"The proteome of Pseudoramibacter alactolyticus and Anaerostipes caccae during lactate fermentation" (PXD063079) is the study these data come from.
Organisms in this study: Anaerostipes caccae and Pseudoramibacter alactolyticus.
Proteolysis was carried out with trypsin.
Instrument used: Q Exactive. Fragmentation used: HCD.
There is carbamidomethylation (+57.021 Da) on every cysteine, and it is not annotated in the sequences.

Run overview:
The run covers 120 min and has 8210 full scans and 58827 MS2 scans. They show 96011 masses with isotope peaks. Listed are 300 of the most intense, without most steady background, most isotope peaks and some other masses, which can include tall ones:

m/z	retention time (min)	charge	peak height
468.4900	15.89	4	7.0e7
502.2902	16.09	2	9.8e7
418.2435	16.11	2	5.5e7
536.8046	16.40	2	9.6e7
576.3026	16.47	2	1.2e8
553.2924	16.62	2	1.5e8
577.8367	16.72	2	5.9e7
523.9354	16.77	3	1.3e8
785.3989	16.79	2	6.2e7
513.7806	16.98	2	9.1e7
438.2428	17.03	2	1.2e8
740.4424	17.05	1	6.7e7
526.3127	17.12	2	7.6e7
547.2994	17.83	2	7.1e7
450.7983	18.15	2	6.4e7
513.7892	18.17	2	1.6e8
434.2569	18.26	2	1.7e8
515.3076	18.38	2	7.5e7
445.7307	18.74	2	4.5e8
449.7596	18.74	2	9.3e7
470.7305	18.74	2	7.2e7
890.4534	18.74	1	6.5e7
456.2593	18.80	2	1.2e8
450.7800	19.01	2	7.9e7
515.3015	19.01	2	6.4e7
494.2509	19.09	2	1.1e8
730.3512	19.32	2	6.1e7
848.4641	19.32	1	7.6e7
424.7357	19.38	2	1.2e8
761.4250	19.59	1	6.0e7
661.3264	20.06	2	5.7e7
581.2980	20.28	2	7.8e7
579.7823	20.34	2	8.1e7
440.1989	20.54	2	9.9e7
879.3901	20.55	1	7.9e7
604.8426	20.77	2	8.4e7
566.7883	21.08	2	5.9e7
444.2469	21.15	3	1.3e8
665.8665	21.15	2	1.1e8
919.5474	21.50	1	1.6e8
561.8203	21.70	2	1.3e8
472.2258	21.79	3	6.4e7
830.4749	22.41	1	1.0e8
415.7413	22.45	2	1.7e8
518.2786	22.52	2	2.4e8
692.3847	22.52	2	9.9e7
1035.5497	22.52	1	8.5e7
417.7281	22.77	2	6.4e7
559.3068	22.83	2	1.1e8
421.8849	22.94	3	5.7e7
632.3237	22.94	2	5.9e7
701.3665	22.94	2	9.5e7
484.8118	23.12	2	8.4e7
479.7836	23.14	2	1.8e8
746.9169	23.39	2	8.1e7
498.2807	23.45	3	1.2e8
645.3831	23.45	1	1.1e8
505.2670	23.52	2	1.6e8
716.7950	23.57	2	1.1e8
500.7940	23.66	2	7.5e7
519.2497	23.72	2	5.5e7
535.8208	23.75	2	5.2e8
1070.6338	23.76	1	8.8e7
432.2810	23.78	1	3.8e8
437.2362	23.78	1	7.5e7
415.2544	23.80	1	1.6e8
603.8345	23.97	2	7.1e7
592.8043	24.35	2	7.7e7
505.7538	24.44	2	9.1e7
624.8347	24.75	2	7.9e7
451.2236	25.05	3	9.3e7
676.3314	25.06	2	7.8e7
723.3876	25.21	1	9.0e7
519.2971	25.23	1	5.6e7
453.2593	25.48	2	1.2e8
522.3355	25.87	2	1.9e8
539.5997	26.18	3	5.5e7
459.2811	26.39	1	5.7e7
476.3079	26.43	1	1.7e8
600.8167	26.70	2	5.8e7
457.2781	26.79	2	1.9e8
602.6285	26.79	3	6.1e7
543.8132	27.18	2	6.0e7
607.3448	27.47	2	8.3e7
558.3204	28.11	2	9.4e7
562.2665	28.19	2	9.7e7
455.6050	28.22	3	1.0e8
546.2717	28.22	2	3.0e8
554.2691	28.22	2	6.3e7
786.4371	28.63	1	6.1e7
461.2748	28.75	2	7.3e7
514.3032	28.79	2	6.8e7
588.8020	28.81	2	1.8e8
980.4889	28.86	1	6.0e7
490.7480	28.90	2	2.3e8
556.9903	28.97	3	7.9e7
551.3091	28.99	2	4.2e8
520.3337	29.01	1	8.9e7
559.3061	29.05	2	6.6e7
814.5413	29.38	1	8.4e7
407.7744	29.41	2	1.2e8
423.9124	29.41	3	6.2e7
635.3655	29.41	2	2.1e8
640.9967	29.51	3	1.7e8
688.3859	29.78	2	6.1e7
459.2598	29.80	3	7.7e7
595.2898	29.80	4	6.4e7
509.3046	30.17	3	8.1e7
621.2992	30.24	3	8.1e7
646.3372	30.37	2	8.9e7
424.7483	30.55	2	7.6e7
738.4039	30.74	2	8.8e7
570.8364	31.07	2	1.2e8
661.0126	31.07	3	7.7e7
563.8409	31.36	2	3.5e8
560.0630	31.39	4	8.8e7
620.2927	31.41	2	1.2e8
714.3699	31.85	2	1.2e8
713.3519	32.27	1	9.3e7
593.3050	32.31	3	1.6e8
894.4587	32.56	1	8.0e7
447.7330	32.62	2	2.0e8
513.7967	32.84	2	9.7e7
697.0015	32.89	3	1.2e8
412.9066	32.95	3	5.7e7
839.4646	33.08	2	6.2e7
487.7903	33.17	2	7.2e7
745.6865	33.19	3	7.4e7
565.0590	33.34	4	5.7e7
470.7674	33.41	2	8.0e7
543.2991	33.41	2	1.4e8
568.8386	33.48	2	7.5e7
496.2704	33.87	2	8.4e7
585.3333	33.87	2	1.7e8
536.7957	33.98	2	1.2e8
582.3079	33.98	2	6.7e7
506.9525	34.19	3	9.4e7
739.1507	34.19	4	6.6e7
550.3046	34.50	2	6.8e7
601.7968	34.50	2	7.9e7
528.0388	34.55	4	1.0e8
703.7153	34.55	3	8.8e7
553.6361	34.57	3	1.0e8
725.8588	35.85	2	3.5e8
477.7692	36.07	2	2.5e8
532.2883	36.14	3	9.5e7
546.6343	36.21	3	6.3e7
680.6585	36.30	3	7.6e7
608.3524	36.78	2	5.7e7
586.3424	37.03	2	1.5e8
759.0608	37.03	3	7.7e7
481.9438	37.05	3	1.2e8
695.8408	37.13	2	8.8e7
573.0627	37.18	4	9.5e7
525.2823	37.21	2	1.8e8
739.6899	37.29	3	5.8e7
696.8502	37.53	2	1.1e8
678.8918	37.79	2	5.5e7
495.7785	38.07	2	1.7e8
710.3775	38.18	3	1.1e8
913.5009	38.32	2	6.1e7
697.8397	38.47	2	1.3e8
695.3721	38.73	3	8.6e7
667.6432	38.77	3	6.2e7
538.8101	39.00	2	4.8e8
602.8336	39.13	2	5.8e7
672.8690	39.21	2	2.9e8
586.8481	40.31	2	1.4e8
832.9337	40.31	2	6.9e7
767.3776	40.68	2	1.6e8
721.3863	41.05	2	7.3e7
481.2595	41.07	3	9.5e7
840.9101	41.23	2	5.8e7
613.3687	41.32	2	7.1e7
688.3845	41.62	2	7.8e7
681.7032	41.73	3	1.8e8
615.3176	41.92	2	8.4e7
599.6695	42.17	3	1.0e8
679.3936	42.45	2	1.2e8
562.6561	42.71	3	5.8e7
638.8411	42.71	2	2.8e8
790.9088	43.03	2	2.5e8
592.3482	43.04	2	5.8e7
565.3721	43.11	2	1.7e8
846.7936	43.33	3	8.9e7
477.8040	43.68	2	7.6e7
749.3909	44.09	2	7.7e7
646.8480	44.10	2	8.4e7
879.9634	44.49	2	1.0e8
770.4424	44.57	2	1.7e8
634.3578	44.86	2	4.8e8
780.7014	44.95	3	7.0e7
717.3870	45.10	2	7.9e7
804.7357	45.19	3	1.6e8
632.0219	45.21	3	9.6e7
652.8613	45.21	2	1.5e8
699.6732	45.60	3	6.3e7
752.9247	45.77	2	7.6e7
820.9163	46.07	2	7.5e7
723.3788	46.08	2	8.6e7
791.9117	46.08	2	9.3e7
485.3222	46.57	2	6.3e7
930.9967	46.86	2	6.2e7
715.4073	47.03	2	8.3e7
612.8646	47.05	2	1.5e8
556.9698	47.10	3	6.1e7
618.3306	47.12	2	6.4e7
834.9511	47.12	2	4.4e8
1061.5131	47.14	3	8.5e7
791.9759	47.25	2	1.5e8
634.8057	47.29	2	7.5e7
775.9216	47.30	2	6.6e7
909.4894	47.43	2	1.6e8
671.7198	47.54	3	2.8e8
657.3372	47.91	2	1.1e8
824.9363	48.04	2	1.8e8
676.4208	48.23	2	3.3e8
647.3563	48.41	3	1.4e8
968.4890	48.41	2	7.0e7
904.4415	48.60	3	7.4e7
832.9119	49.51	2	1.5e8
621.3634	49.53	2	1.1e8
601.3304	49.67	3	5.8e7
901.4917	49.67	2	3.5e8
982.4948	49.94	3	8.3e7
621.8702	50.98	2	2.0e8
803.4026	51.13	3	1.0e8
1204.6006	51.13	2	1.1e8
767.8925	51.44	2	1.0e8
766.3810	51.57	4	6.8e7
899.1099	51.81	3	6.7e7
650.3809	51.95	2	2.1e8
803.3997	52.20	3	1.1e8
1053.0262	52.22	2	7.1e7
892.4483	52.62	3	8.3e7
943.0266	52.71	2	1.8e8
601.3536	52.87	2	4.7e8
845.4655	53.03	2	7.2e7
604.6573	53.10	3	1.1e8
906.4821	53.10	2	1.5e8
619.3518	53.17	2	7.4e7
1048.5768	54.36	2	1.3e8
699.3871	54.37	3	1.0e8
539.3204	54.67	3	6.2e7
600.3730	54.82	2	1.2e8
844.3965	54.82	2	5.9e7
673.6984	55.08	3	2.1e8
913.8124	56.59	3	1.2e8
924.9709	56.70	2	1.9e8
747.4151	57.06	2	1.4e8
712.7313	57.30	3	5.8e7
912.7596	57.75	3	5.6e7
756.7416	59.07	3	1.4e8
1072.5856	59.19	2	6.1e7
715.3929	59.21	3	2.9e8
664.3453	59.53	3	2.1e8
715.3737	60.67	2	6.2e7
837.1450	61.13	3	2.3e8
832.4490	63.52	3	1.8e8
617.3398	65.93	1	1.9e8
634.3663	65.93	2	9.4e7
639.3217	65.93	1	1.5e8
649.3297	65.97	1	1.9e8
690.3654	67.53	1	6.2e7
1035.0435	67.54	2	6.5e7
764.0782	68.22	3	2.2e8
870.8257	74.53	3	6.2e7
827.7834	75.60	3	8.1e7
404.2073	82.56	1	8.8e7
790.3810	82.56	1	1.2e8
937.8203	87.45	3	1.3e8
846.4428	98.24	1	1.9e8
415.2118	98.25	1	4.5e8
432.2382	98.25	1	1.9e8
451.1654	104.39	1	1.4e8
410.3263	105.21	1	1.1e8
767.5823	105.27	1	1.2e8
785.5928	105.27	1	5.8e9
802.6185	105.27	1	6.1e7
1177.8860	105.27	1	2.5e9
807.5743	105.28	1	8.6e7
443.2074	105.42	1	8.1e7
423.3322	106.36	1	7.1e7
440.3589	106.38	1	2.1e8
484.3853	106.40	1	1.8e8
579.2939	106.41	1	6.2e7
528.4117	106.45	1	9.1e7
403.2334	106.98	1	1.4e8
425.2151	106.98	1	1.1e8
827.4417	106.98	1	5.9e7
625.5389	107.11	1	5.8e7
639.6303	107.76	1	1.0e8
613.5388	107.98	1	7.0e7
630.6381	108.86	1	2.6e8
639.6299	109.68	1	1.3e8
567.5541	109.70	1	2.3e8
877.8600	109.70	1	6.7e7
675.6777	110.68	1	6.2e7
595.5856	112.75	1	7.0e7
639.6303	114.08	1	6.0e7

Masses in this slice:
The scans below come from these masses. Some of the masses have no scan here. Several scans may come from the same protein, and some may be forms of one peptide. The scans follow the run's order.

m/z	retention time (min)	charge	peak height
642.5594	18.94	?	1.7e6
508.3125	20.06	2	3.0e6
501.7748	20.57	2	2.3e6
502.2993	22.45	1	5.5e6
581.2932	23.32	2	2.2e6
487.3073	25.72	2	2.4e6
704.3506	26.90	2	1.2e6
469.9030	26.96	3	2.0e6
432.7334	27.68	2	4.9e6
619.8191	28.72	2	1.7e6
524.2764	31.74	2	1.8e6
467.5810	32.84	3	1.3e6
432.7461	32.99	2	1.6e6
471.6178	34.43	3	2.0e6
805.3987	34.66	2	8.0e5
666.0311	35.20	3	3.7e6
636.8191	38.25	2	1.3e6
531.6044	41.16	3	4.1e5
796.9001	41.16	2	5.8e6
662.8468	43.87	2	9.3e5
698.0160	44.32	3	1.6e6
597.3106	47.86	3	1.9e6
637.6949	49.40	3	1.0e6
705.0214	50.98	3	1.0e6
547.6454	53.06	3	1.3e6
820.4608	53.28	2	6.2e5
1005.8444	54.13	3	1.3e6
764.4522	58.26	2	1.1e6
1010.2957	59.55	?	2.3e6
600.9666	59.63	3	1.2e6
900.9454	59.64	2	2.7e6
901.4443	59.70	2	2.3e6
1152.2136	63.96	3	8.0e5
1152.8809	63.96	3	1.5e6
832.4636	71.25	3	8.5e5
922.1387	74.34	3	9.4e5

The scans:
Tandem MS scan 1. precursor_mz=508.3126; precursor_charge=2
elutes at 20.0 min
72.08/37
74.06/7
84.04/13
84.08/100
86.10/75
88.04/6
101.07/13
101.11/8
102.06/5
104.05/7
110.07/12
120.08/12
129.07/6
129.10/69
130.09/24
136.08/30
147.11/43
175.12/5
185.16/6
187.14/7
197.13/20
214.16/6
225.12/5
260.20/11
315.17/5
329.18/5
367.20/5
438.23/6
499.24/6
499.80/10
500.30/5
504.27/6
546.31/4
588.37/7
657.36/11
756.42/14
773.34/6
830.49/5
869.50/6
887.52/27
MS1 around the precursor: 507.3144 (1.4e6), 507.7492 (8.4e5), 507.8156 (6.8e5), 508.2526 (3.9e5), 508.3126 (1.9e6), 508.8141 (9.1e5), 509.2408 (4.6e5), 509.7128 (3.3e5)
Fragment annotation:
72.08 → imm. V
74.06 → imm. T
84.04 → imm. E-H2O
84.08 → imm. K-NH3
86.10 → imm. L/I
101.07 → imm. Q
101.11 → a1
102.06 → imm. E
129.10 → y1-H2O
130.09 → y1-NH3
147.11 → y1
260.20 → y2
315.17 → b3
329.18 → b6 2+
499.80 → parent-NH3 2+
588.37 → y5
657.36 → b6
756.42 → b7
830.49 → y7
869.50 → b8
887.52 → y8
Best match: KGELTQVLK
Posterior probability: 99%
Source protein: Phenylalanine--tRNA ligase alpha subunit (pheS, B0MJ28, Anaerostipes caccae)

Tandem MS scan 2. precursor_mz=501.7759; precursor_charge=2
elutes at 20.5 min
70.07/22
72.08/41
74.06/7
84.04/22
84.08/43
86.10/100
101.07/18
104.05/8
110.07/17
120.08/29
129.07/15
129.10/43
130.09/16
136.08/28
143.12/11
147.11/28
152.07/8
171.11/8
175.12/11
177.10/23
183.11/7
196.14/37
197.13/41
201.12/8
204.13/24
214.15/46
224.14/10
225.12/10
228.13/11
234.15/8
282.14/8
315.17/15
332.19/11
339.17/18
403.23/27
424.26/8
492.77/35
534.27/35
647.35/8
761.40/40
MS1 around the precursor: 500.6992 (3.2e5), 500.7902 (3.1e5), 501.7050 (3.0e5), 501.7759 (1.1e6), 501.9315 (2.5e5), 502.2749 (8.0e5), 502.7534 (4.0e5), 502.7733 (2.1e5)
Fragment annotation:
84.04 → imm. Q-NH3
84.08 → imm. K-NH3
86.10 → imm. L/I
101.07 → a1
104.05 → imm. M
129.10 → y1-H2O
130.09 → y1-NH3
143.12 → int. IG-CO
147.11 → y1
171.11 → int. IG
204.13 → y2
214.15 → a2
224.14 → b2-H2O
225.12 → b2-NH3
228.13 → int. IGG
282.14 → b3-NH3
315.17 → y3-NH3
332.19 → y3
339.17 → b4-NH3
403.23 → y4
492.77 → parent-H2O 2+
534.27 → y5
647.35 → y6
761.40 → y8
Best match: QIGGLMAQGK
Posterior probability: 99%
Source protein: Serine--tRNA ligase (serS, B0MH54, Anaerostipes caccae)

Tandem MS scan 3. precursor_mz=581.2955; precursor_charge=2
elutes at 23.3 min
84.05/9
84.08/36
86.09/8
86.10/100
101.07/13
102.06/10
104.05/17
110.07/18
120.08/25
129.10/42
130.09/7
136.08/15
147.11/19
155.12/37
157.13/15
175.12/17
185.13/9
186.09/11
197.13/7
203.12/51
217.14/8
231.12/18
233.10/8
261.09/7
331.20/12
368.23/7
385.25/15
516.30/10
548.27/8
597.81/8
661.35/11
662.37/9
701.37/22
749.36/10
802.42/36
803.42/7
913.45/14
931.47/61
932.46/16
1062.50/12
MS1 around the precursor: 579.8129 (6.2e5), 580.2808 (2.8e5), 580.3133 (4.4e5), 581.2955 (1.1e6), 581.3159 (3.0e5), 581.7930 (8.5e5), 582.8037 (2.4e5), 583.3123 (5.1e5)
Fragment annotation:
84.05 → imm. E-H2O
86.10 → imm. L/I
101.07 → imm. Q
102.06 → imm. E
104.05 → imm. M
175.12 → y1
186.09 → int. GQ
203.12 → a2
231.12 → b2
233.10 → int. ME-CO
261.09 → int. ME
368.23 → y3-NH3
385.25 → y3
516.30 → y4
701.37 → y6
802.42 → y7
931.47 → y8
1062.50 → y9
Best match: VMETGQMPIR
Posterior probability: 99%
Source protein: Phenylalanine--tRNA ligase alpha subunit (pheS, B0MJ28, Anaerostipes caccae)

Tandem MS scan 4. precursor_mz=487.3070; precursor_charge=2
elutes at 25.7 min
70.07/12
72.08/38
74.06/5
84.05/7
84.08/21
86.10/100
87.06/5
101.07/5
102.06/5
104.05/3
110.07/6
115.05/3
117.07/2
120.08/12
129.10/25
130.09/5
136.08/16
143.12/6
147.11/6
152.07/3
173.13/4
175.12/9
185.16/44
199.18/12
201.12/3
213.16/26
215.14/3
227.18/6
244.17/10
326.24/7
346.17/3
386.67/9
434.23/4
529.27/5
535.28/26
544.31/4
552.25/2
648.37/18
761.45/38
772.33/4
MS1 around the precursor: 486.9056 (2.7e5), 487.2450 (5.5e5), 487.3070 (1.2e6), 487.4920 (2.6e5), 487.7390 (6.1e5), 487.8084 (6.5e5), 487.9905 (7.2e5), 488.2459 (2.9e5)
Fragment annotation:
72.08 → imm. V
74.06 → imm. T
86.10 → imm. L/I
175.12 → y1
185.16 → a2
199.18 → int. IL-CO
213.16 → b2
215.14 → int. IT
227.18 → int. IL
326.24 → b3
346.17 → y3-NH3
434.23 → y4
535.28 → y5
648.37 → y6
761.45 → y7
Best match: VILITASTR
Posterior probability: 99%
Source protein: Oxidoreductase, short chain dehydrogenase/reductase family protein (ANACAC_03661, B0MJ56, Anaerostipes caccae)

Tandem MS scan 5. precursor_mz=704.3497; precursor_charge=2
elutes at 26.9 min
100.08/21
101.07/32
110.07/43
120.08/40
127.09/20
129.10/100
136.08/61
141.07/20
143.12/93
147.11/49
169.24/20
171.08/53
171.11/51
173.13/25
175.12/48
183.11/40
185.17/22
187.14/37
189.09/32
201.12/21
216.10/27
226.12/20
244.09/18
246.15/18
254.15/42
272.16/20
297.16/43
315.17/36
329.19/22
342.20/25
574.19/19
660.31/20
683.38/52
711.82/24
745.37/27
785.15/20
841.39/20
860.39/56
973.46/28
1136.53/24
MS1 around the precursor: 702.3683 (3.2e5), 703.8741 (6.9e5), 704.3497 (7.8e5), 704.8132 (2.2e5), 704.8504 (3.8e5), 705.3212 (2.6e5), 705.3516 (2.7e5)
Fragment annotation:
110.07 → imm. H
120.08 → imm. F
129.10 → y1-H2O
136.08 → imm. Y
147.11 → y1
173.13 → a2
183.11 → b2-H2O
201.12 → b2
254.15 → b3-H2O
272.16 → b3
745.37 → y7
860.39 → y8
973.46 → y9
1136.53 → y10
Best match: ISAYLDEHGFAGK
Posterior probability: 99%
Source protein: PTS system, Lactose/Cellobiose specific IIB subunit (ANACAC_00690, B0MAW4, Anaerostipes caccae)

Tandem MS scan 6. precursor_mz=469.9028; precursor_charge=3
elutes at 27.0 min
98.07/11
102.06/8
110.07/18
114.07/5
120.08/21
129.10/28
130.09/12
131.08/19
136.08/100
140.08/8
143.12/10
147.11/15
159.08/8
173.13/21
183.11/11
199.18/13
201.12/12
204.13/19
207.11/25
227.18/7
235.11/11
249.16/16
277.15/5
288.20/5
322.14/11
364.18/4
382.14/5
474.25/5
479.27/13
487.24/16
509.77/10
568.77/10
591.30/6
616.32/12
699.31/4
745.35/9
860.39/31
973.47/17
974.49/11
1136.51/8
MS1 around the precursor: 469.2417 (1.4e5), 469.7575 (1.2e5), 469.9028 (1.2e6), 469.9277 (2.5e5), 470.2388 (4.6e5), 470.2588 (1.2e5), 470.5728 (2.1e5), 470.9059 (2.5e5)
Same neutral mass as scan 5, in a different charge state and at about the same time. Shared peaks include scan 5's b2, y1, y8 and y9.
Fragment annotation:
102.06 → imm. E
110.07 → imm. H
120.08 → imm. F
129.10 → y1-H2O
130.09 → y1-NH3
131.08 → int. SA-CO
136.08 → imm. Y
147.11 → y1
159.08 → int. SA
173.13 → a2
183.11 → b2-H2O
201.12 → b2
204.13 → y2
207.11 → int. AY-CO
235.11 → int. AY
249.16 → int. YL-CO
277.15 → int. YL
322.14 → int. SAY
364.18 → y7-H2O 2+
382.14 → int. DEH
479.27 → y5
487.24 → y9 2+
568.77 → y10 2+
616.32 → y6
860.39 → y8
973.47 → y9
Best match: ISAYLDEHGFAGK
Posterior probability: 99%
Source protein: PTS system, Lactose/Cellobiose specific IIB subunit (ANACAC_00690, B0MAW4, Anaerostipes caccae)

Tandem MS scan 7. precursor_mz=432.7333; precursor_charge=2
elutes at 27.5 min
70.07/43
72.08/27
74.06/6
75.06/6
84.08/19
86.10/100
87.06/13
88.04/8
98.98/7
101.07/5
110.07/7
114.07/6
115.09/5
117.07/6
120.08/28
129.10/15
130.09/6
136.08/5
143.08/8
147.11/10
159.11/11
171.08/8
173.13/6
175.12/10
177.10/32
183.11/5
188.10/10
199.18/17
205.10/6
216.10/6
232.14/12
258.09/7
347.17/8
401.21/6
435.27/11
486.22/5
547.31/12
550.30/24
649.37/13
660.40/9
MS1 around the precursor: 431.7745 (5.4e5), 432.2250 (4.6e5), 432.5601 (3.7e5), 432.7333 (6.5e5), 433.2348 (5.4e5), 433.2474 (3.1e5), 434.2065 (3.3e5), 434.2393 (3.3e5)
Fragment annotation:
72.08 → imm. V
74.06 → imm. T
86.10 → imm. L/I
87.06 → a1
88.04 → imm. D
120.08 → imm. F
175.12 → y1
188.10 → a2
216.10 → b2
435.27 → y3
550.30 → y4
649.37 → y5
Best match: NTVDLFR
Posterior probability: 90%
Source protein: Serine--tRNA ligase (serS, B0MH54, Anaerostipes caccae)

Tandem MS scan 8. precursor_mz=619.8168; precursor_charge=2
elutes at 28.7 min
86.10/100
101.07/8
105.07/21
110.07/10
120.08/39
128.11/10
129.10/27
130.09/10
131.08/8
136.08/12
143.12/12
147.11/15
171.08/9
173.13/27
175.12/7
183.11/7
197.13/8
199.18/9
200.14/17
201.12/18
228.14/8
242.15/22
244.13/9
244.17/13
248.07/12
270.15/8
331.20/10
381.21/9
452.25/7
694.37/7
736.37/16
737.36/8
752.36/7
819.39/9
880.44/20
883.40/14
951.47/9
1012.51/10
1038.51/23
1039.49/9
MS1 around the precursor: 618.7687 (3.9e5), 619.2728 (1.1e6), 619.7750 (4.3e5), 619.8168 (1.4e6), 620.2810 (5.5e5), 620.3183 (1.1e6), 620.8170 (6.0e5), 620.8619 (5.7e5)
Fragment annotation:
86.10 → imm. L/I
120.08 → imm. F
129.10 → y1-H2O
130.09 → y1-NH3
147.11 → y1
173.13 → a2
183.11 → b2-H2O
201.12 → b2
270.15 → b3-H2O
381.21 → y3
452.25 → y4
694.37 → y6
880.44 → y8
951.47 → y9
1038.51 → y10
Best match: VTSAGEELASFK
Posterior probability: 99%
Source protein: Pyridine nucleotide-disulfide oxidoreductase (ANACAC_02732, B0MGL4, Anaerostipes caccae)

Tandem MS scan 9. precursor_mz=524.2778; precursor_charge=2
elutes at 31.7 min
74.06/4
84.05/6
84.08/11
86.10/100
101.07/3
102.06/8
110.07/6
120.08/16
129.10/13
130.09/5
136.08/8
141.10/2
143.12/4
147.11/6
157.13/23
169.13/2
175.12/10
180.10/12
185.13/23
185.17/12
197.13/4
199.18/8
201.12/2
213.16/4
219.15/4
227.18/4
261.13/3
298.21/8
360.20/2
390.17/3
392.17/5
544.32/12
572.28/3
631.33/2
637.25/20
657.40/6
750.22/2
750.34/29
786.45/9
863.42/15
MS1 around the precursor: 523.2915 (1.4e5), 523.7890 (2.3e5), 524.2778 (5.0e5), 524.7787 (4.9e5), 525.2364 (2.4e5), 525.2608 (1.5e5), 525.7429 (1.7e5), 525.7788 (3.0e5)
Fragment annotation:
86.10 → imm. L/I
157.13 → a2
175.12 → y1
185.13 → b2
199.18 → int. LI-CO
227.18 → int. LI
298.21 → b3
392.17 → y3
637.25 → y5
750.34 → y6
863.42 → y7
Best match: ALILNMGCR
Posterior probability: 99%
Source protein: Pyridine nucleotide-disulfide oxidoreductase (ANACAC_02732, B0MGL4, Anaerostipes caccae)
Probably co-isolated: LM(+15.99)EIALANR, 2+, precursor 523.79. Ions: b2 261.13, y3 360.20, b3 390.17, y5 544.32, y7 786.45

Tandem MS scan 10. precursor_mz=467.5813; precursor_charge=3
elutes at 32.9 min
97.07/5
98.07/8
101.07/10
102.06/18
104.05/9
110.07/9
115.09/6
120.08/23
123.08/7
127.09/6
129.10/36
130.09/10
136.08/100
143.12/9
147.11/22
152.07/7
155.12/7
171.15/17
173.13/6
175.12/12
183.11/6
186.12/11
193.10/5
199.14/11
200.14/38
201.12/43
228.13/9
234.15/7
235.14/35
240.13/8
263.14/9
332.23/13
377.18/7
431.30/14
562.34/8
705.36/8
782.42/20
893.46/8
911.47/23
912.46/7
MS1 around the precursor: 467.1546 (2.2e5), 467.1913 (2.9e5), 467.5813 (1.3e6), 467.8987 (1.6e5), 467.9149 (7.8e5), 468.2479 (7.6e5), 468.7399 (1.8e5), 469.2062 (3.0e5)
Fragment annotation:
102.06 → imm. E
104.05 → imm. M
129.10 → y1-H2O
130.09 → y1-NH3
136.08 → imm. Y
147.11 → y1
186.12 → int. GK
200.14 → int. NI-CO
228.13 → int. NI
235.14 → a2
263.14 → b2
332.23 → y3
377.18 → b3
431.30 → y4
562.34 → y5
782.42 → y7
893.46 → y8-H2O
911.47 → y8
Best match: YVNIEGYMVGKK
Posterior probability: 99%
Source protein: Pyridine nucleotide-disulfide oxidoreductase (ANACAC_02732, B0MGL4, Anaerostipes caccae)

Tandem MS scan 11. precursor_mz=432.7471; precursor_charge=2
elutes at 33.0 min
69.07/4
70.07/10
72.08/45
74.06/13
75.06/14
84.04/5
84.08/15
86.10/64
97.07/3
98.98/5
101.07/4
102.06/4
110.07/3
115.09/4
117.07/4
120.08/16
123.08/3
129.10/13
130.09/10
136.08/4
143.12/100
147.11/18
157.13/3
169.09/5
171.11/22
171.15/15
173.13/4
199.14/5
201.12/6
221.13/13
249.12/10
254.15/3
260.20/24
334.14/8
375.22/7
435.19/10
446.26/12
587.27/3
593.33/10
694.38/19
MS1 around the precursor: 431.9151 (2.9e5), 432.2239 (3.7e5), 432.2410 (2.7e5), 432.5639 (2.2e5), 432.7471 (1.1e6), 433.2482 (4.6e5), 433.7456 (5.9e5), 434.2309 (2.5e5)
Fragment annotation:
74.06 → imm. T
84.08 → imm. K-NH3
86.10 → imm. L/I
120.08 → imm. F
129.10 → y1-H2O
130.09 → y1-NH3
143.12 → a2
147.11 → y1
171.11 → b2
221.13 → int. TF-CO
249.12 → int. TF
254.15 → b3-H2O
260.20 → y2
334.14 → int. FAD
375.22 → y3
435.19 → int. TFAD
446.26 → y4
593.33 → y5
694.38 → y6
Best match: GITFADLK
Posterior probability: 99%
Source protein: Phenylalanine--tRNA ligase alpha subunit (pheS, B0MJ28, Anaerostipes caccae)

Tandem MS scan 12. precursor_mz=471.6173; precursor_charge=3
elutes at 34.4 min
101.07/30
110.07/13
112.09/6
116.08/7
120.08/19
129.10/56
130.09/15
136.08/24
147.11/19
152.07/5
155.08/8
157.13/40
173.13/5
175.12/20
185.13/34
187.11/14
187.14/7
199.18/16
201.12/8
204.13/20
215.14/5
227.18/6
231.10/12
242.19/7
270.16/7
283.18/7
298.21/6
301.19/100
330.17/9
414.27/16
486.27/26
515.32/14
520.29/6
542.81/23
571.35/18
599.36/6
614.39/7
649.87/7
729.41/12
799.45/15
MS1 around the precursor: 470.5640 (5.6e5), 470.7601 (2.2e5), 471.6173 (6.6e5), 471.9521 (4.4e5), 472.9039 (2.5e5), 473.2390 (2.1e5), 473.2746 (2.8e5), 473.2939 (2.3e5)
Fragment annotation:
129.10 → y1-H2O
130.09 → y1-NH3
147.11 → y1
187.11 → y2-NH3
204.13 → y2
242.19 → b2
283.18 → y3-H2O
301.19 → y3
330.17 → int. TEV
414.27 → y4
515.32 → y5
571.35 → b5
614.39 → y6
729.41 → y7
799.45 → b7
Best match: LKTEVIDVTLPGK
Posterior probability: 99%
Source protein: Phenylalanine--tRNA ligase alpha subunit (pheS, B0MJ28, Anaerostipes caccae)

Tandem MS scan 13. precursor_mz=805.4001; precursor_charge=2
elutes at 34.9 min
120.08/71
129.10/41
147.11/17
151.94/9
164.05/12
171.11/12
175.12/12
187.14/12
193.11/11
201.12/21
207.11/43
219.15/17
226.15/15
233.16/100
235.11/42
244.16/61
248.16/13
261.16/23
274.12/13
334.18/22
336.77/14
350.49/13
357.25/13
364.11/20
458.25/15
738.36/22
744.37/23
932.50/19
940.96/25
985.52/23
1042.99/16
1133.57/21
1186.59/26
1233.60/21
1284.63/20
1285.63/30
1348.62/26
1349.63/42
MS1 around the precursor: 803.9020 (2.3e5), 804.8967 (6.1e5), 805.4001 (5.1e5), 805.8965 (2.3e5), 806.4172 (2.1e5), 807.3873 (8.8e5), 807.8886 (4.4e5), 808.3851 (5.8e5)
Fragment annotation:
120.08 → imm. F
129.10 → y1-H2O
147.11 → y1
226.15 → y2-H2O
233.16 → a2
244.16 → y2
261.16 → b2
357.25 → y3
744.37 → y6
985.52 → y8
1233.60 → y10
1284.63 → y11-CH4SO
1285.63 → y11-CH4SO isotope
1348.62 → y11
1349.63 → y11 isotope
Best match: FIDTM(+15.99)IQEEELPK at M+1
Posterior probability: 99%
Source protein: Serine--tRNA ligase (serS, B0MH54, Anaerostipes caccae)

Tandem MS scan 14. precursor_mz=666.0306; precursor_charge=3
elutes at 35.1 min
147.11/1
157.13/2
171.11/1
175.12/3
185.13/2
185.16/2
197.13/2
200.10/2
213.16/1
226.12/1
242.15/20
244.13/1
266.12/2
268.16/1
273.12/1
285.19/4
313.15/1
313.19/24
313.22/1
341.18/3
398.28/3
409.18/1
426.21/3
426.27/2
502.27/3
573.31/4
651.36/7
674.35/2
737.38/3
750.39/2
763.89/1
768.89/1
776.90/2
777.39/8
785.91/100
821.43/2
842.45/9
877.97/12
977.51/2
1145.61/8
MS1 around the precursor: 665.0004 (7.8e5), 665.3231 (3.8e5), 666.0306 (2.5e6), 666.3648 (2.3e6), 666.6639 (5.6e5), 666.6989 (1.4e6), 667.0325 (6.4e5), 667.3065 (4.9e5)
Fragment annotation:
157.13 → int. AI-CO
175.12 → y1
185.13 → int. AI
200.10 → int. AQ
226.12 → int. PAG
242.15 → b3
268.16 → int. IPG
285.19 → a4
313.19 → b4
398.28 → a5
426.21 → int. PGDR
426.27 → b5
502.27 → y5
573.31 → y6
651.36 → y13 2+
674.35 → y7
737.38 → y15 2+
776.90 → y16-H2O 2+
777.39 → y16-NH3 2+
785.91 → y16 2+
821.43 → y8
842.45 → y17 2+
877.97 → y18 2+
977.51 → y10
1145.61 → y12
Best match: GAIAIPGDRPAGVFTAGAAQR
Posterior probability: 99%
Source protein: Pyridine nucleotide-disulfide oxidoreductase (ANACAC_02732, B0MGL4, Anaerostipes caccae)

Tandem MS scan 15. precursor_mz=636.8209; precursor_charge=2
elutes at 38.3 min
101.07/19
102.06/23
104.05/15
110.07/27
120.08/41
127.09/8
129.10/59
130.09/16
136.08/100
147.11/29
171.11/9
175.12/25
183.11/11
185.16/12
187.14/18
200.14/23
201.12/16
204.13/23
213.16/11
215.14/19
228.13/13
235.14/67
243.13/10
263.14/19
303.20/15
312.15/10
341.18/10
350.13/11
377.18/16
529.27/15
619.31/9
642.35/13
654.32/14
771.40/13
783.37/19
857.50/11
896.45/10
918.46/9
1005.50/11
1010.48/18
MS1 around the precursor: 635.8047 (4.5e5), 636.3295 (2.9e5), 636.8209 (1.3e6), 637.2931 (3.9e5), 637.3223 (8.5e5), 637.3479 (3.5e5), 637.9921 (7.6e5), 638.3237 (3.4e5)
Relative to scan 10, the neutral mass is about 128.09 Da lighter. Recurring here: scan 10's b2, b3 and y1. Shifted by that mass: that scan's y3 to 204.13 (y2 here), y4 to 303.20 (y3 here), y7 to 654.32 (y6 here), y8 to 783.37 (y7 here).
Fragment annotation:
102.06 → imm. E
104.05 → imm. M
129.10 → y1-H2O
130.09 → y1-NH3
136.08 → imm. Y
147.11 → y1
200.14 → int. NI-CO
204.13 → y2
215.14 → int. IE-CO
228.13 → int. NI
235.14 → a2
243.13 → int. IE
263.14 → b2
303.20 → y3
350.13 → int. EGY
377.18 → b3
619.31 → b5
654.32 → y6
783.37 → y7
896.45 → y8
1010.48 → y9
Best match: YVNIEGYMVGK
Posterior probability: 99%
Source protein: Pyridine nucleotide-disulfide oxidoreductase (ANACAC_02732, B0MGL4, Anaerostipes caccae)

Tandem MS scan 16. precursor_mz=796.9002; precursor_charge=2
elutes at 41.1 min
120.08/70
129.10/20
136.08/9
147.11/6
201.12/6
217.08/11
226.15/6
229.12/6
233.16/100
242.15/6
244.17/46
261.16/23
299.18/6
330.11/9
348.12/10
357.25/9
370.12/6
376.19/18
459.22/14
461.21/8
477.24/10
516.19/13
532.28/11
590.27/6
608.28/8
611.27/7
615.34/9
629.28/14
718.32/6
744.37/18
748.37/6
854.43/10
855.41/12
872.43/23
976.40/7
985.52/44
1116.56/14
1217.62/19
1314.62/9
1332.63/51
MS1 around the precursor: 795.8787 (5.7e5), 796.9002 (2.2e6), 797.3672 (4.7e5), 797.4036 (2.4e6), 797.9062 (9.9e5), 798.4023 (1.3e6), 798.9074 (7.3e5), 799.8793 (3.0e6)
Fragment annotation:
120.08 → imm. F
129.10 → y1-H2O
147.11 → y1
201.12 → int. ID-CO
217.08 → int. DT
226.15 → y2-H2O
229.12 → int. ID
233.16 → a2
242.15 → int. IQ
244.17 → y2
261.16 → b2
330.11 → int. DTM-H2O
348.12 → int. DTM
357.25 → y3
376.19 → b3
459.22 → b4-H2O
461.21 → int. IDTM
477.24 → b4
516.19 → int. QEEE
590.27 → b5-H2O
608.28 → b5
615.34 → y5
744.37 → y6
854.43 → y7-H2O
855.41 → y7-NH3
872.43 → y7
985.52 → y8
1116.56 → y9
1217.62 → y10
1314.62 → y11-H2O
1332.63 → y11
Best match: FIDTMIQEEELPK
Posterior probability: 99%
Source protein: Serine--tRNA ligase (serS, B0MH54, Anaerostipes caccae)

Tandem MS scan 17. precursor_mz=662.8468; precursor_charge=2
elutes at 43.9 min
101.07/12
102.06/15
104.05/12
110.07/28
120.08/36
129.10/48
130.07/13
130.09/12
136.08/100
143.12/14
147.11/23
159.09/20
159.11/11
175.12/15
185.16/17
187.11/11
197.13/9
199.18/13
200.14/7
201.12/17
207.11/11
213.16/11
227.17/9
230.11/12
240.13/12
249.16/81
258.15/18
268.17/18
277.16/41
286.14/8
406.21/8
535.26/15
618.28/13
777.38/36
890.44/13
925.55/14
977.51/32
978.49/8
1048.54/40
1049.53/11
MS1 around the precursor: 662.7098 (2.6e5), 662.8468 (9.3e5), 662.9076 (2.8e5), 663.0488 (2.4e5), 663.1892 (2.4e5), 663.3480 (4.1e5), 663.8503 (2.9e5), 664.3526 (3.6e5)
Fragment annotation:
101.07 → imm. Q
102.06 → imm. E
104.05 → imm. M
129.10 → y1-H2O
130.09 → y1-NH3
136.08 → imm. Y
147.11 → y1
199.18 → int. IL-CO
201.12 → int. SI
227.17 → int. IL
249.16 → a2
258.15 → y2-NH3
277.16 → b2
406.21 → y3
535.26 → y4
777.38 → y6
977.51 → y8
1048.54 → y9
Best match: LYASILEEMQK
Posterior probability: 99%
Source protein: PTS system, Lactose/Cellobiose specific IIB subunit (ANACAC_00690, B0MAW4, Anaerostipes caccae)

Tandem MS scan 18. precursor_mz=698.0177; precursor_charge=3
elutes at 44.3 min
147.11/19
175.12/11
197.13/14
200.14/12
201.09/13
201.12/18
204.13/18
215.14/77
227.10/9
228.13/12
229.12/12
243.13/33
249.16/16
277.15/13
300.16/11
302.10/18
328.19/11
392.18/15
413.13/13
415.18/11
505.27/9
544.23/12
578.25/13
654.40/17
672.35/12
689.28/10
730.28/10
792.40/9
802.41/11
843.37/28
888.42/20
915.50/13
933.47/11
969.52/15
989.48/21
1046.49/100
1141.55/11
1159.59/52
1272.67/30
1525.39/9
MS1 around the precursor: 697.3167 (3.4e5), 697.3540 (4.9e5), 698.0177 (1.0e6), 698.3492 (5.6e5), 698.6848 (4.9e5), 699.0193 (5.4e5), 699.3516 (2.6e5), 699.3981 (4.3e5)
Fragment annotation:
147.11 → y1
201.12 → int. DL-CO
204.13 → y2
215.14 → a2
229.12 → int. DL
243.13 → b2
249.16 → int. LY-CO
277.15 → int. LY
300.16 → b3
302.10 → int. GED
392.18 → int. DLY
415.18 → int. GEDL
544.23 → b5
672.35 → y6
888.42 → y8
989.48 → y9
1046.49 → y10
1141.55 → y11-H2O
1159.59 → y11
1272.67 → y12
Best match: IEGEDLYLIGTSEHSMIGK
Posterior probability: 99%
Source protein: Serine--tRNA ligase (serS, B0MH54, Anaerostipes caccae)

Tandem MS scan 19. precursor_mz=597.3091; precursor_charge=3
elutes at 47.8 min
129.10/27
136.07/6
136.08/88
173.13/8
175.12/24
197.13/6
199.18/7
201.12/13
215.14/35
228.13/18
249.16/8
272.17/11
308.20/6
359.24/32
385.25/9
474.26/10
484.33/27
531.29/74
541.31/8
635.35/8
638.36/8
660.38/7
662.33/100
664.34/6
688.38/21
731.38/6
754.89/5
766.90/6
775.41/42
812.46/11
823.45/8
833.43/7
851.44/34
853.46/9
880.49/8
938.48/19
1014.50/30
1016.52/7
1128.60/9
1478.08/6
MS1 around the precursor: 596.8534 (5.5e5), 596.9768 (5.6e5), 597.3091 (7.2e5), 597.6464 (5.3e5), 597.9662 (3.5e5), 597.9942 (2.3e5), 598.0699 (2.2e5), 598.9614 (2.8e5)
Fragment annotation:
136.08 → imm. Y
175.12 → y1
228.13 → int. VAG
359.24 → y3
474.26 → y4
531.29 → y5
541.31 → b6
662.33 → y6
688.38 → b7
775.41 → y7
823.45 → a8
833.43 → b8-H2O
851.44 → b8
938.48 → y8
1014.50 → b9
Best match: KVAGQGFYYLMGDIAR at M+1
Posterior probability: 99%
Source protein: Serine--tRNA ligase (serS, B0MH54, Anaerostipes caccae)

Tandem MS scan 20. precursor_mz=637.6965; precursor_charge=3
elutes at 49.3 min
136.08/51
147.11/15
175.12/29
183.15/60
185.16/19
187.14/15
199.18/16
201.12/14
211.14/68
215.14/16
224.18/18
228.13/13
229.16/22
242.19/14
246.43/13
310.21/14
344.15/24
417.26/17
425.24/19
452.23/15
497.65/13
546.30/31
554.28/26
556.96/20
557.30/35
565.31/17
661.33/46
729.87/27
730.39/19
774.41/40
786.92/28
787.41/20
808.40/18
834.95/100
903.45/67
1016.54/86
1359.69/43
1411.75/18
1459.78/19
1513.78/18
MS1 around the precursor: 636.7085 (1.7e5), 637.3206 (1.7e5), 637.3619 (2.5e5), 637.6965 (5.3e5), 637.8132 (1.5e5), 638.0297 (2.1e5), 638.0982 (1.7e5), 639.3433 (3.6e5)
Fragment annotation:
175.12 → y1
183.15 → int. LP-CO
211.14 → int. LP
224.18 → b2-H2O
242.19 → b2
310.21 → int. PLV
344.15 → int. VDE
417.26 → y3
425.24 → int. PLVD
452.23 → y7 2+
546.30 → y4
554.28 → int. PLVDE
661.33 → y5
729.87 → y12 2+
774.41 → y6
834.95 → y14 2+
903.45 → y7
1016.54 → y8
1359.69 → y11
Best match: KLPLVDEVLELDEKNR at M+1
Posterior probability: 99%
Source protein: Serine--tRNA ligase (serS, B0MH54, Anaerostipes caccae)

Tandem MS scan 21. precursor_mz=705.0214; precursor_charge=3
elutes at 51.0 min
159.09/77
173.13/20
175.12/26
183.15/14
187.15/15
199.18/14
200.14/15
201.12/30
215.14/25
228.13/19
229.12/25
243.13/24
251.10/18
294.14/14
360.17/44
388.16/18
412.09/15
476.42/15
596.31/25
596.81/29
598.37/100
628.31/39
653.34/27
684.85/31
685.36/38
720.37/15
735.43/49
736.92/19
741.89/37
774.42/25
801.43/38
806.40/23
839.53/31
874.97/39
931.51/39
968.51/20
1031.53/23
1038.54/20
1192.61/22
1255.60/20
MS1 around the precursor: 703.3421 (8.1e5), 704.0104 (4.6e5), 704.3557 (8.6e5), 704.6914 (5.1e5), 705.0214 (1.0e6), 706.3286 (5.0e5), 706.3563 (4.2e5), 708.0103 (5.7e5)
Fragment annotation:
159.09 → imm. W
175.12 → y1
360.17 → a4
388.16 → b4
596.31 → y11-CH4SO 2+
596.81 → y11-CH4SO 2+ isotope
598.37 → y5
628.31 → y11 2+
684.85 → y12 2+
735.43 → y6
1255.60 → y11
Best match: GSGWIEILGCGM(+15.99)VHPNVLR at M+2
Posterior probability: 90%
Source protein: Phenylalanine--tRNA ligase alpha subunit (pheS, B0MJ28, Anaerostipes caccae)

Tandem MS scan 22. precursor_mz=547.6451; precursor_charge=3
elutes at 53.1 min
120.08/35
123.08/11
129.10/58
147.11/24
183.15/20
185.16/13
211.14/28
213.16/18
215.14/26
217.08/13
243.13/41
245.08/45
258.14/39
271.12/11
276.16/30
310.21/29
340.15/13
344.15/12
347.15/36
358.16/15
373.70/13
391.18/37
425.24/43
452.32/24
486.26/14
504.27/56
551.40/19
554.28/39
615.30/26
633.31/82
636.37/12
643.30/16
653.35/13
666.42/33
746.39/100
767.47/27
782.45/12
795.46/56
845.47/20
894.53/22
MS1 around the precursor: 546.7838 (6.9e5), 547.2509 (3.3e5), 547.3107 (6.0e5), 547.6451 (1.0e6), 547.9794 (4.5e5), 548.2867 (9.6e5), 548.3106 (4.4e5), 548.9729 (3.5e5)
Fragment annotation:
129.10 → y1-H2O
147.11 → y1
183.15 → int. LP-CO
185.16 → int. LV-CO
211.14 → int. LP
213.16 → int. LV
215.14 → int. LE-CO
217.08 → int. DE-CO
243.13 → int. LE
245.08 → int. DE
258.14 → y2-H2O
276.16 → y2
310.21 → int. PLV
340.15 → int. ELD-H2O
344.15 → int. VDE
358.16 → int. ELD
373.70 → y6 2+
391.18 → y3
425.24 → int. PLVD
452.32 → b4
486.26 → y4-H2O
504.27 → y4
551.40 → b5
554.28 → int. PLVDE
615.30 → y5-H2O
633.31 → y5
653.35 → int. PLVDEV
666.42 → b6
746.39 → y6
767.47 → a7
795.46 → b7
845.47 → y7
894.53 → b8
Best match: KLPLVDEVLELDEK at M+1
Posterior probability: 99%
Source protein: Serine--tRNA ligase (serS, B0MH54, Anaerostipes caccae)

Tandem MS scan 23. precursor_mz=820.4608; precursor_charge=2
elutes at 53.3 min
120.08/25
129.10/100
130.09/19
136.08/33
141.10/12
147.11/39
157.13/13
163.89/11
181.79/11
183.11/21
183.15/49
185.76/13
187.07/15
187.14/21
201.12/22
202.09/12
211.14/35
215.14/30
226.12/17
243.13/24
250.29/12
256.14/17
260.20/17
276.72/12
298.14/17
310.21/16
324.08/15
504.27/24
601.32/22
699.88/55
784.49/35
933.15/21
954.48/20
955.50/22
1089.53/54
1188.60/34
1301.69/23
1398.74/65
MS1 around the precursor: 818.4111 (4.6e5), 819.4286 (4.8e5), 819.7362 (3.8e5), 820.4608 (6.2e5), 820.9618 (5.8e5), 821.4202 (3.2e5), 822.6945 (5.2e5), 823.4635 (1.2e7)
Fragment annotation:
129.10 → y1-H2O
130.09 → y1-NH3
147.11 → y1
310.21 → int. PLV
504.27 → y4
699.88 → y12 2+
1089.53 → y9
1188.60 → y10
1301.69 → y11
1398.74 → y12
Best match: KLPLVDEVLELDEK
Posterior probability: 90%
Source protein: Serine--tRNA ligase (serS, B0MH54, Anaerostipes caccae)

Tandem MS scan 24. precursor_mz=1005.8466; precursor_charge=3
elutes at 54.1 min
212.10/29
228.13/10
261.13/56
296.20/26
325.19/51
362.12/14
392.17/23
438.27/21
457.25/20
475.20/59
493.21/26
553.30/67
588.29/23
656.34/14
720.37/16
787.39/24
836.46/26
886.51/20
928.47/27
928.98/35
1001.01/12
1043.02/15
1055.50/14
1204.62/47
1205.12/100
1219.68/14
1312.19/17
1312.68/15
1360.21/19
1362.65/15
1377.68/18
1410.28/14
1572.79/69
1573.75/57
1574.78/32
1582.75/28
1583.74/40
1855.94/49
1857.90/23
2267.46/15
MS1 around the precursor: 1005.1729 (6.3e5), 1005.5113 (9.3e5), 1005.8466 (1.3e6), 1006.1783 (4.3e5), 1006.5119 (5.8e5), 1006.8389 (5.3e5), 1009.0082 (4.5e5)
Fragment annotation:
261.13 → b2
325.19 → int. IPN
392.17 → b3
438.27 → int. IPNI
475.20 → b4-H2O
493.21 → b4
553.30 → int. PNIID
588.29 → b5-H2O
928.47 → y17 2+
928.98 → y17 2+ isotope
1204.62 → y22 2+
1205.12 → y22 2+ isotope
1362.65 → y12
1572.79 → y14
1855.94 → y17
Best match: IM(+15.99)MTIPNIIDPSVPIGKDDSENVEIEK at M+2
Posterior probability: 85%
Source protein: Serine--tRNA ligase (serS, B0MH54, Anaerostipes caccae)

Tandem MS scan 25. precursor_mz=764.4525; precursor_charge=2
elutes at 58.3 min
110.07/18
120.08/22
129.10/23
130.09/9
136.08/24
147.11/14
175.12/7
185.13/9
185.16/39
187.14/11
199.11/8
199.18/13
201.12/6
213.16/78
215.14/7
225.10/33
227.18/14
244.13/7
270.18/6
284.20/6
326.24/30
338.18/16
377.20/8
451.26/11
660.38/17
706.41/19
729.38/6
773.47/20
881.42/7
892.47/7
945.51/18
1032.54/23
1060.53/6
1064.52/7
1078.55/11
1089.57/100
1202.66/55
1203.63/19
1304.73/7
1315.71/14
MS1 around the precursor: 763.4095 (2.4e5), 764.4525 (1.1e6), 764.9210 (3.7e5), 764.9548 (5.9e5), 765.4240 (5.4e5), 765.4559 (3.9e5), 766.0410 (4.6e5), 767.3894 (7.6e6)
Fragment annotation:
175.12 → y1
185.16 → a2
199.18 → int. LI-CO
213.16 → b2
227.18 → int. LI
284.20 → int. ILG
326.24 → b3
377.20 → y3
660.38 → y6
706.41 → y14-NH3 2+
773.47 → y7
945.51 → y9
1032.54 → y10
1089.57 → y11
1202.66 → y12
1315.71 → y13
Best match: VLILGSGDIGLIMAR
Posterior probability: 99%
Source protein: Pyridine nucleotide-disulfide oxidoreductase (ANACAC_02732, B0MGL4, Anaerostipes caccae)

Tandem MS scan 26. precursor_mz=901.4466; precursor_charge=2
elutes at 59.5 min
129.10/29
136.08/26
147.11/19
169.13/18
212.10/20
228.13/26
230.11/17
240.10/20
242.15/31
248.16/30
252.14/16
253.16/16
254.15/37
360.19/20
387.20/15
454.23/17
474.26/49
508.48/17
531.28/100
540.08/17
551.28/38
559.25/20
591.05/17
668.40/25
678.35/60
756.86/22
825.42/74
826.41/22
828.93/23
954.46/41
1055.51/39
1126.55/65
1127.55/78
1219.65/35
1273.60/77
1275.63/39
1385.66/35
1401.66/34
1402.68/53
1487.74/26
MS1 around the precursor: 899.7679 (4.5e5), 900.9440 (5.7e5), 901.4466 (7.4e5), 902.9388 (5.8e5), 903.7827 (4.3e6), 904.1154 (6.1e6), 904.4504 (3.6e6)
Fragment annotation:
129.10 → y1-H2O
147.11 → y1
242.15 → int. LQ
248.16 → y2
254.15 → b3-H2O
474.26 → y4
531.28 → y5
678.35 → y6
756.86 → y13-NH3 2+
825.42 → y7
954.46 → y8
1055.51 → y9
1126.55 → y10
1127.55 → y10 isotope
1273.60 → y11
1401.66 → y12
Best match: GTLQQFATEFFGPETK at M+1
Posterior probability: 99%
Source protein: Phenylalanine--tRNA ligase alpha subunit (pheS, B0MJ28, Anaerostipes caccae)

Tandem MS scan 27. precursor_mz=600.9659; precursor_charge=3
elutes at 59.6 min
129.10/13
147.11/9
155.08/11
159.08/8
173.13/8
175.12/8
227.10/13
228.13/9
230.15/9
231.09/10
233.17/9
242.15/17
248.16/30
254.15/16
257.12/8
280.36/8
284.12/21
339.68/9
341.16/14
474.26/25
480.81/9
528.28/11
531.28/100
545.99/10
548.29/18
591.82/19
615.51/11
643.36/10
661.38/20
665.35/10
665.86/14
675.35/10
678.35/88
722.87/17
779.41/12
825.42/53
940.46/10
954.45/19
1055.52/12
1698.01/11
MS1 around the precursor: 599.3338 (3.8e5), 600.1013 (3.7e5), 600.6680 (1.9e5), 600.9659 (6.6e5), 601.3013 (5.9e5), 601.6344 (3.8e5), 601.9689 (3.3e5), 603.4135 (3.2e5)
Fragment annotation:
129.10 → y1-H2O
147.11 → y1
155.08 → int. GP
159.08 → b2
227.10 → int. PE
230.15 → y2-H2O
242.15 → int. LQ
248.16 → y2
254.15 → b3-H2O
257.12 → int. QQ
284.12 → int. GPE
339.68 → y6 2+
474.26 → y4
528.28 → b5
531.28 → y5
675.35 → b6
678.35 → y6
825.42 → y7
954.45 → y8
1055.52 → y9
Best match: GTLQQFATEFFGPETK
Posterior probability: 99%
Source protein: Phenylalanine--tRNA ligase alpha subunit (pheS, B0MJ28, Anaerostipes caccae)

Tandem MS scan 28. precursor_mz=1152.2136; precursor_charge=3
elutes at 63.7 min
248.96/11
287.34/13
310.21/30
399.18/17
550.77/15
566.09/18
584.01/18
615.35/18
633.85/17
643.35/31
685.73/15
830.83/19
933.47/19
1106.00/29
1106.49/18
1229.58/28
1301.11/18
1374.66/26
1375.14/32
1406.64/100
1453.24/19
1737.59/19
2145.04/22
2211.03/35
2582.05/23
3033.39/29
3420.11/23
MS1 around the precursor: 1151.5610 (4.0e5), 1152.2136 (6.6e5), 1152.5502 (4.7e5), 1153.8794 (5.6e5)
Fragment annotation:
310.21 → int. PIV
615.35 → a6
643.35 → b6
933.47 → y9
1106.00 → y19 2+
1406.64 → y24 2+
2211.03 → y19
Best match: FGEPIVPDFEIPYHTEIM(+15.99)ENFSGIDLDSAR
Posterior probability: 60%
Source protein: Serine--tRNA ligase (serS, B0MH54, Anaerostipes caccae), if the peptide is right

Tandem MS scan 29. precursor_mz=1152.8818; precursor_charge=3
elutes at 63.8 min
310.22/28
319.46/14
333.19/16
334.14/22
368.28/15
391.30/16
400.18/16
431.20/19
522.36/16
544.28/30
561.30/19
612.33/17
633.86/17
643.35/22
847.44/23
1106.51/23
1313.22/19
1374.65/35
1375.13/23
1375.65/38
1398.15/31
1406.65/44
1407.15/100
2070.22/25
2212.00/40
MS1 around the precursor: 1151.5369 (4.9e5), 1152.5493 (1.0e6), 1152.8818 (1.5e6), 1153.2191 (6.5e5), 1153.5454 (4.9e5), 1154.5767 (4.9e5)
Fragment annotation:
310.22 → int. PIV
333.19 → y3
334.14 → b3
544.28 → b5
561.30 → y5
643.35 → b6
1106.51 → y19 2+
1398.15 → y24-H2O 2+
1407.15 → y24 2+
2212.00 → y19
Best match: FGEPIVPDFEIPYHTEIM(+15.99)EN(+0.98)FSGIDLDSAR at M+1
Posterior probability: 55%
Other contenders: FGEPIVPDFEIPYHTEIM(+15.99)ENFSGIDLDSAR at M+2 (prob. 5%)
A deamidated peptide is hard to tell from a heavier isotope of the unmodified one.
Source protein: Serine--tRNA ligase (serS, B0MH54, Anaerostipes caccae), if the peptide is right

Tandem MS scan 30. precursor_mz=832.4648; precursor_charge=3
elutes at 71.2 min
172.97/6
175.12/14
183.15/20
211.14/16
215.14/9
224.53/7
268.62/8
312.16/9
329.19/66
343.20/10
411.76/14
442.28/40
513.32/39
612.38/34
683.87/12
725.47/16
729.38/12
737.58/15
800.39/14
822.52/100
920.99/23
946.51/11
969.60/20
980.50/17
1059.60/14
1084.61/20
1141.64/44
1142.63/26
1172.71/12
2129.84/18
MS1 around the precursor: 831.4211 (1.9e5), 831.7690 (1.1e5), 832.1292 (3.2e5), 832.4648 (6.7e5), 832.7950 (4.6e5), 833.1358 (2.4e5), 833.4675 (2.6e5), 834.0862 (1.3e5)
Fragment annotation: nothing assigned
Best match: not identified

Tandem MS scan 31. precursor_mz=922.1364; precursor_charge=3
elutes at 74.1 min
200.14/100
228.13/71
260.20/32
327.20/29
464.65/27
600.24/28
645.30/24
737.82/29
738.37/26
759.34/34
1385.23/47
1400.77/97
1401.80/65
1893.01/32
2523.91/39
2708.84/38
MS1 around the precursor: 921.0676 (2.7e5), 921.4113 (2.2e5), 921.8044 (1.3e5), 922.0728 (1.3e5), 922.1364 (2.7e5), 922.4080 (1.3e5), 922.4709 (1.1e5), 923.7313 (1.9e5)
Fragment annotation:
200.14 → a2
228.13 → b2
260.20 → y2
327.20 → b3
1400.77 → y12
Best match: NIVQCLEDYDIPLYLSHTITDIK at M+1
Posterior probability: 60%
Source protein: Pyridine nucleotide-disulfide oxidoreductase (ANACAC_02732, B0MGL4, Anaerostipes caccae), if the peptide is right

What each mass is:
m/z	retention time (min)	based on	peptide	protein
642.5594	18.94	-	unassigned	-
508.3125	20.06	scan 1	KGELTQVLK	pheS
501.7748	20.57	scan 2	QIGGLMAQGK	serS
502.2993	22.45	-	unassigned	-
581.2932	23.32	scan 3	VMETGQMPIR	pheS
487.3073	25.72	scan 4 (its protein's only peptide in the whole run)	VILITASTR	Oxidoreductase, short chain dehydrogenase/reductase family protein (B0MJ56) (rests on one peptide)
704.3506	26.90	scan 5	ISAYLDEHGFAGK	PTS system, Lactose/Cellobiose specific IIB subunit (B0MAW4)
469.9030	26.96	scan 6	ISAYLDEHGFAGK	PTS system, Lactose/Cellobiose specific IIB subunit (B0MAW4)
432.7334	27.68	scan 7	NTVDLFR	serS
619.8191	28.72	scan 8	VTSAGEELASFK	Pyridine nucleotide-disulfide oxidoreductase (B0MGL4)
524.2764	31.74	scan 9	ALILNMGCR	Pyridine nucleotide-disulfide oxidoreductase (B0MGL4)
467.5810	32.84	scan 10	YVNIEGYMVGKK	Pyridine nucleotide-disulfide oxidoreductase (B0MGL4)
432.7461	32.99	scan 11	GITFADLK	pheS
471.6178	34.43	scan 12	LKTEVIDVTLPGK	pheS
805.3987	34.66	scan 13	FIDTM(+15.99)IQEEELPK at M+1	serS
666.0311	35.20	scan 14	GAIAIPGDRPAGVFTAGAAQR	Pyridine nucleotide-disulfide oxidoreductase (B0MGL4)
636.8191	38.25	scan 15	YVNIEGYMVGK	Pyridine nucleotide-disulfide oxidoreductase (B0MGL4)
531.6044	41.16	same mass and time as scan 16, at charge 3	FIDTMIQEEELPK	serS
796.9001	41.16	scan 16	FIDTMIQEEELPK	serS
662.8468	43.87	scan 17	LYASILEEMQK	PTS system, Lactose/Cellobiose specific IIB subunit (B0MAW4)
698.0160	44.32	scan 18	IEGEDLYLIGTSEHSMIGK	serS
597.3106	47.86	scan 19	KVAGQGFYYLMGDIAR at M+1	serS
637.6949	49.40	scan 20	KLPLVDEVLELDEKNR at M+1	serS
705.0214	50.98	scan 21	GSGWIEILGCGM(+15.99)VHPNVLR at M+2	pheS
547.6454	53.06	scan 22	KLPLVDEVLELDEK at M+1	serS
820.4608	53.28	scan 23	KLPLVDEVLELDEK	serS
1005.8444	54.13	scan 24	IM(+15.99)MTIPNIIDPSVPIGKDDSENVEIEK at M+2	serS
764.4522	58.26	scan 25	VLILGSGDIGLIMAR	Pyridine nucleotide-disulfide oxidoreductase (B0MGL4)
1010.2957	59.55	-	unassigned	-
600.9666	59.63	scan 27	GTLQQFATEFFGPETK	pheS
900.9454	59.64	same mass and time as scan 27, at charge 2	GTLQQFATEFFGPETK	pheS
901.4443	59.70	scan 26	GTLQQFATEFFGPETK at M+1	pheS
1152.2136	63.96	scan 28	FGEPIVPDFEIPYHTEIM(+15.99)ENFSGIDLDSAR (uncertain)	serS, if the peptide is right
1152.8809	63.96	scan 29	FGEPIVPDFEIPYHTEIM(+15.99)EN(+0.98)FSGIDLDSAR at M+1 (uncertain)	serS, if the peptide is right
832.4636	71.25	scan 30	unassigned	-
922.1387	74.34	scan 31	NIVQCLEDYDIPLYLSHTITDIK at M+1 (uncertain)	Pyridine nucleotide-disulfide oxidoreductase (B0MGL4), if the peptide is right

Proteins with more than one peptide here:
- Scans 1, 3, 11, 12, 21, 26 and 27: 6 peptides of Phenylalanine--tRNA ligase alpha subunit (pheS, B0MJ28, Anaerostipes caccae). These scans cover residues 65-73, 117-129, 207-216, 248-271 and 305-323 of its 368 residues.
- Scans 2, 7, 13, 16, 18, 19, 20, 22, 23 and 24: 8 peptides of Serine--tRNA ligase (serS, B0MH54, Anaerostipes caccae). These scans cover residues 26-41, 60-69, 104-130, 161-176, 224-255 and 308-314 of its 425 residues. Scans 28 and 29 may belong here too.
- Scans 5, 6 and 17: 2 peptides of PTS system, Lactose/Cellobiose specific IIB subunit (ANACAC_00690, B0MAW4, Anaerostipes caccae). These scans cover residues 22-34 and 84-94 of its 94 residues.
- Scans 8, 9, 10, 14, 15 and 25: 6 peptides of Pyridine nucleotide-disulfide oxidoreductase (ANACAC_02732, B0MGL4, Anaerostipes caccae). These scans cover residues 111-119, 124-171 and 374-385 of its 421 residues. Scan 31 may belong here too.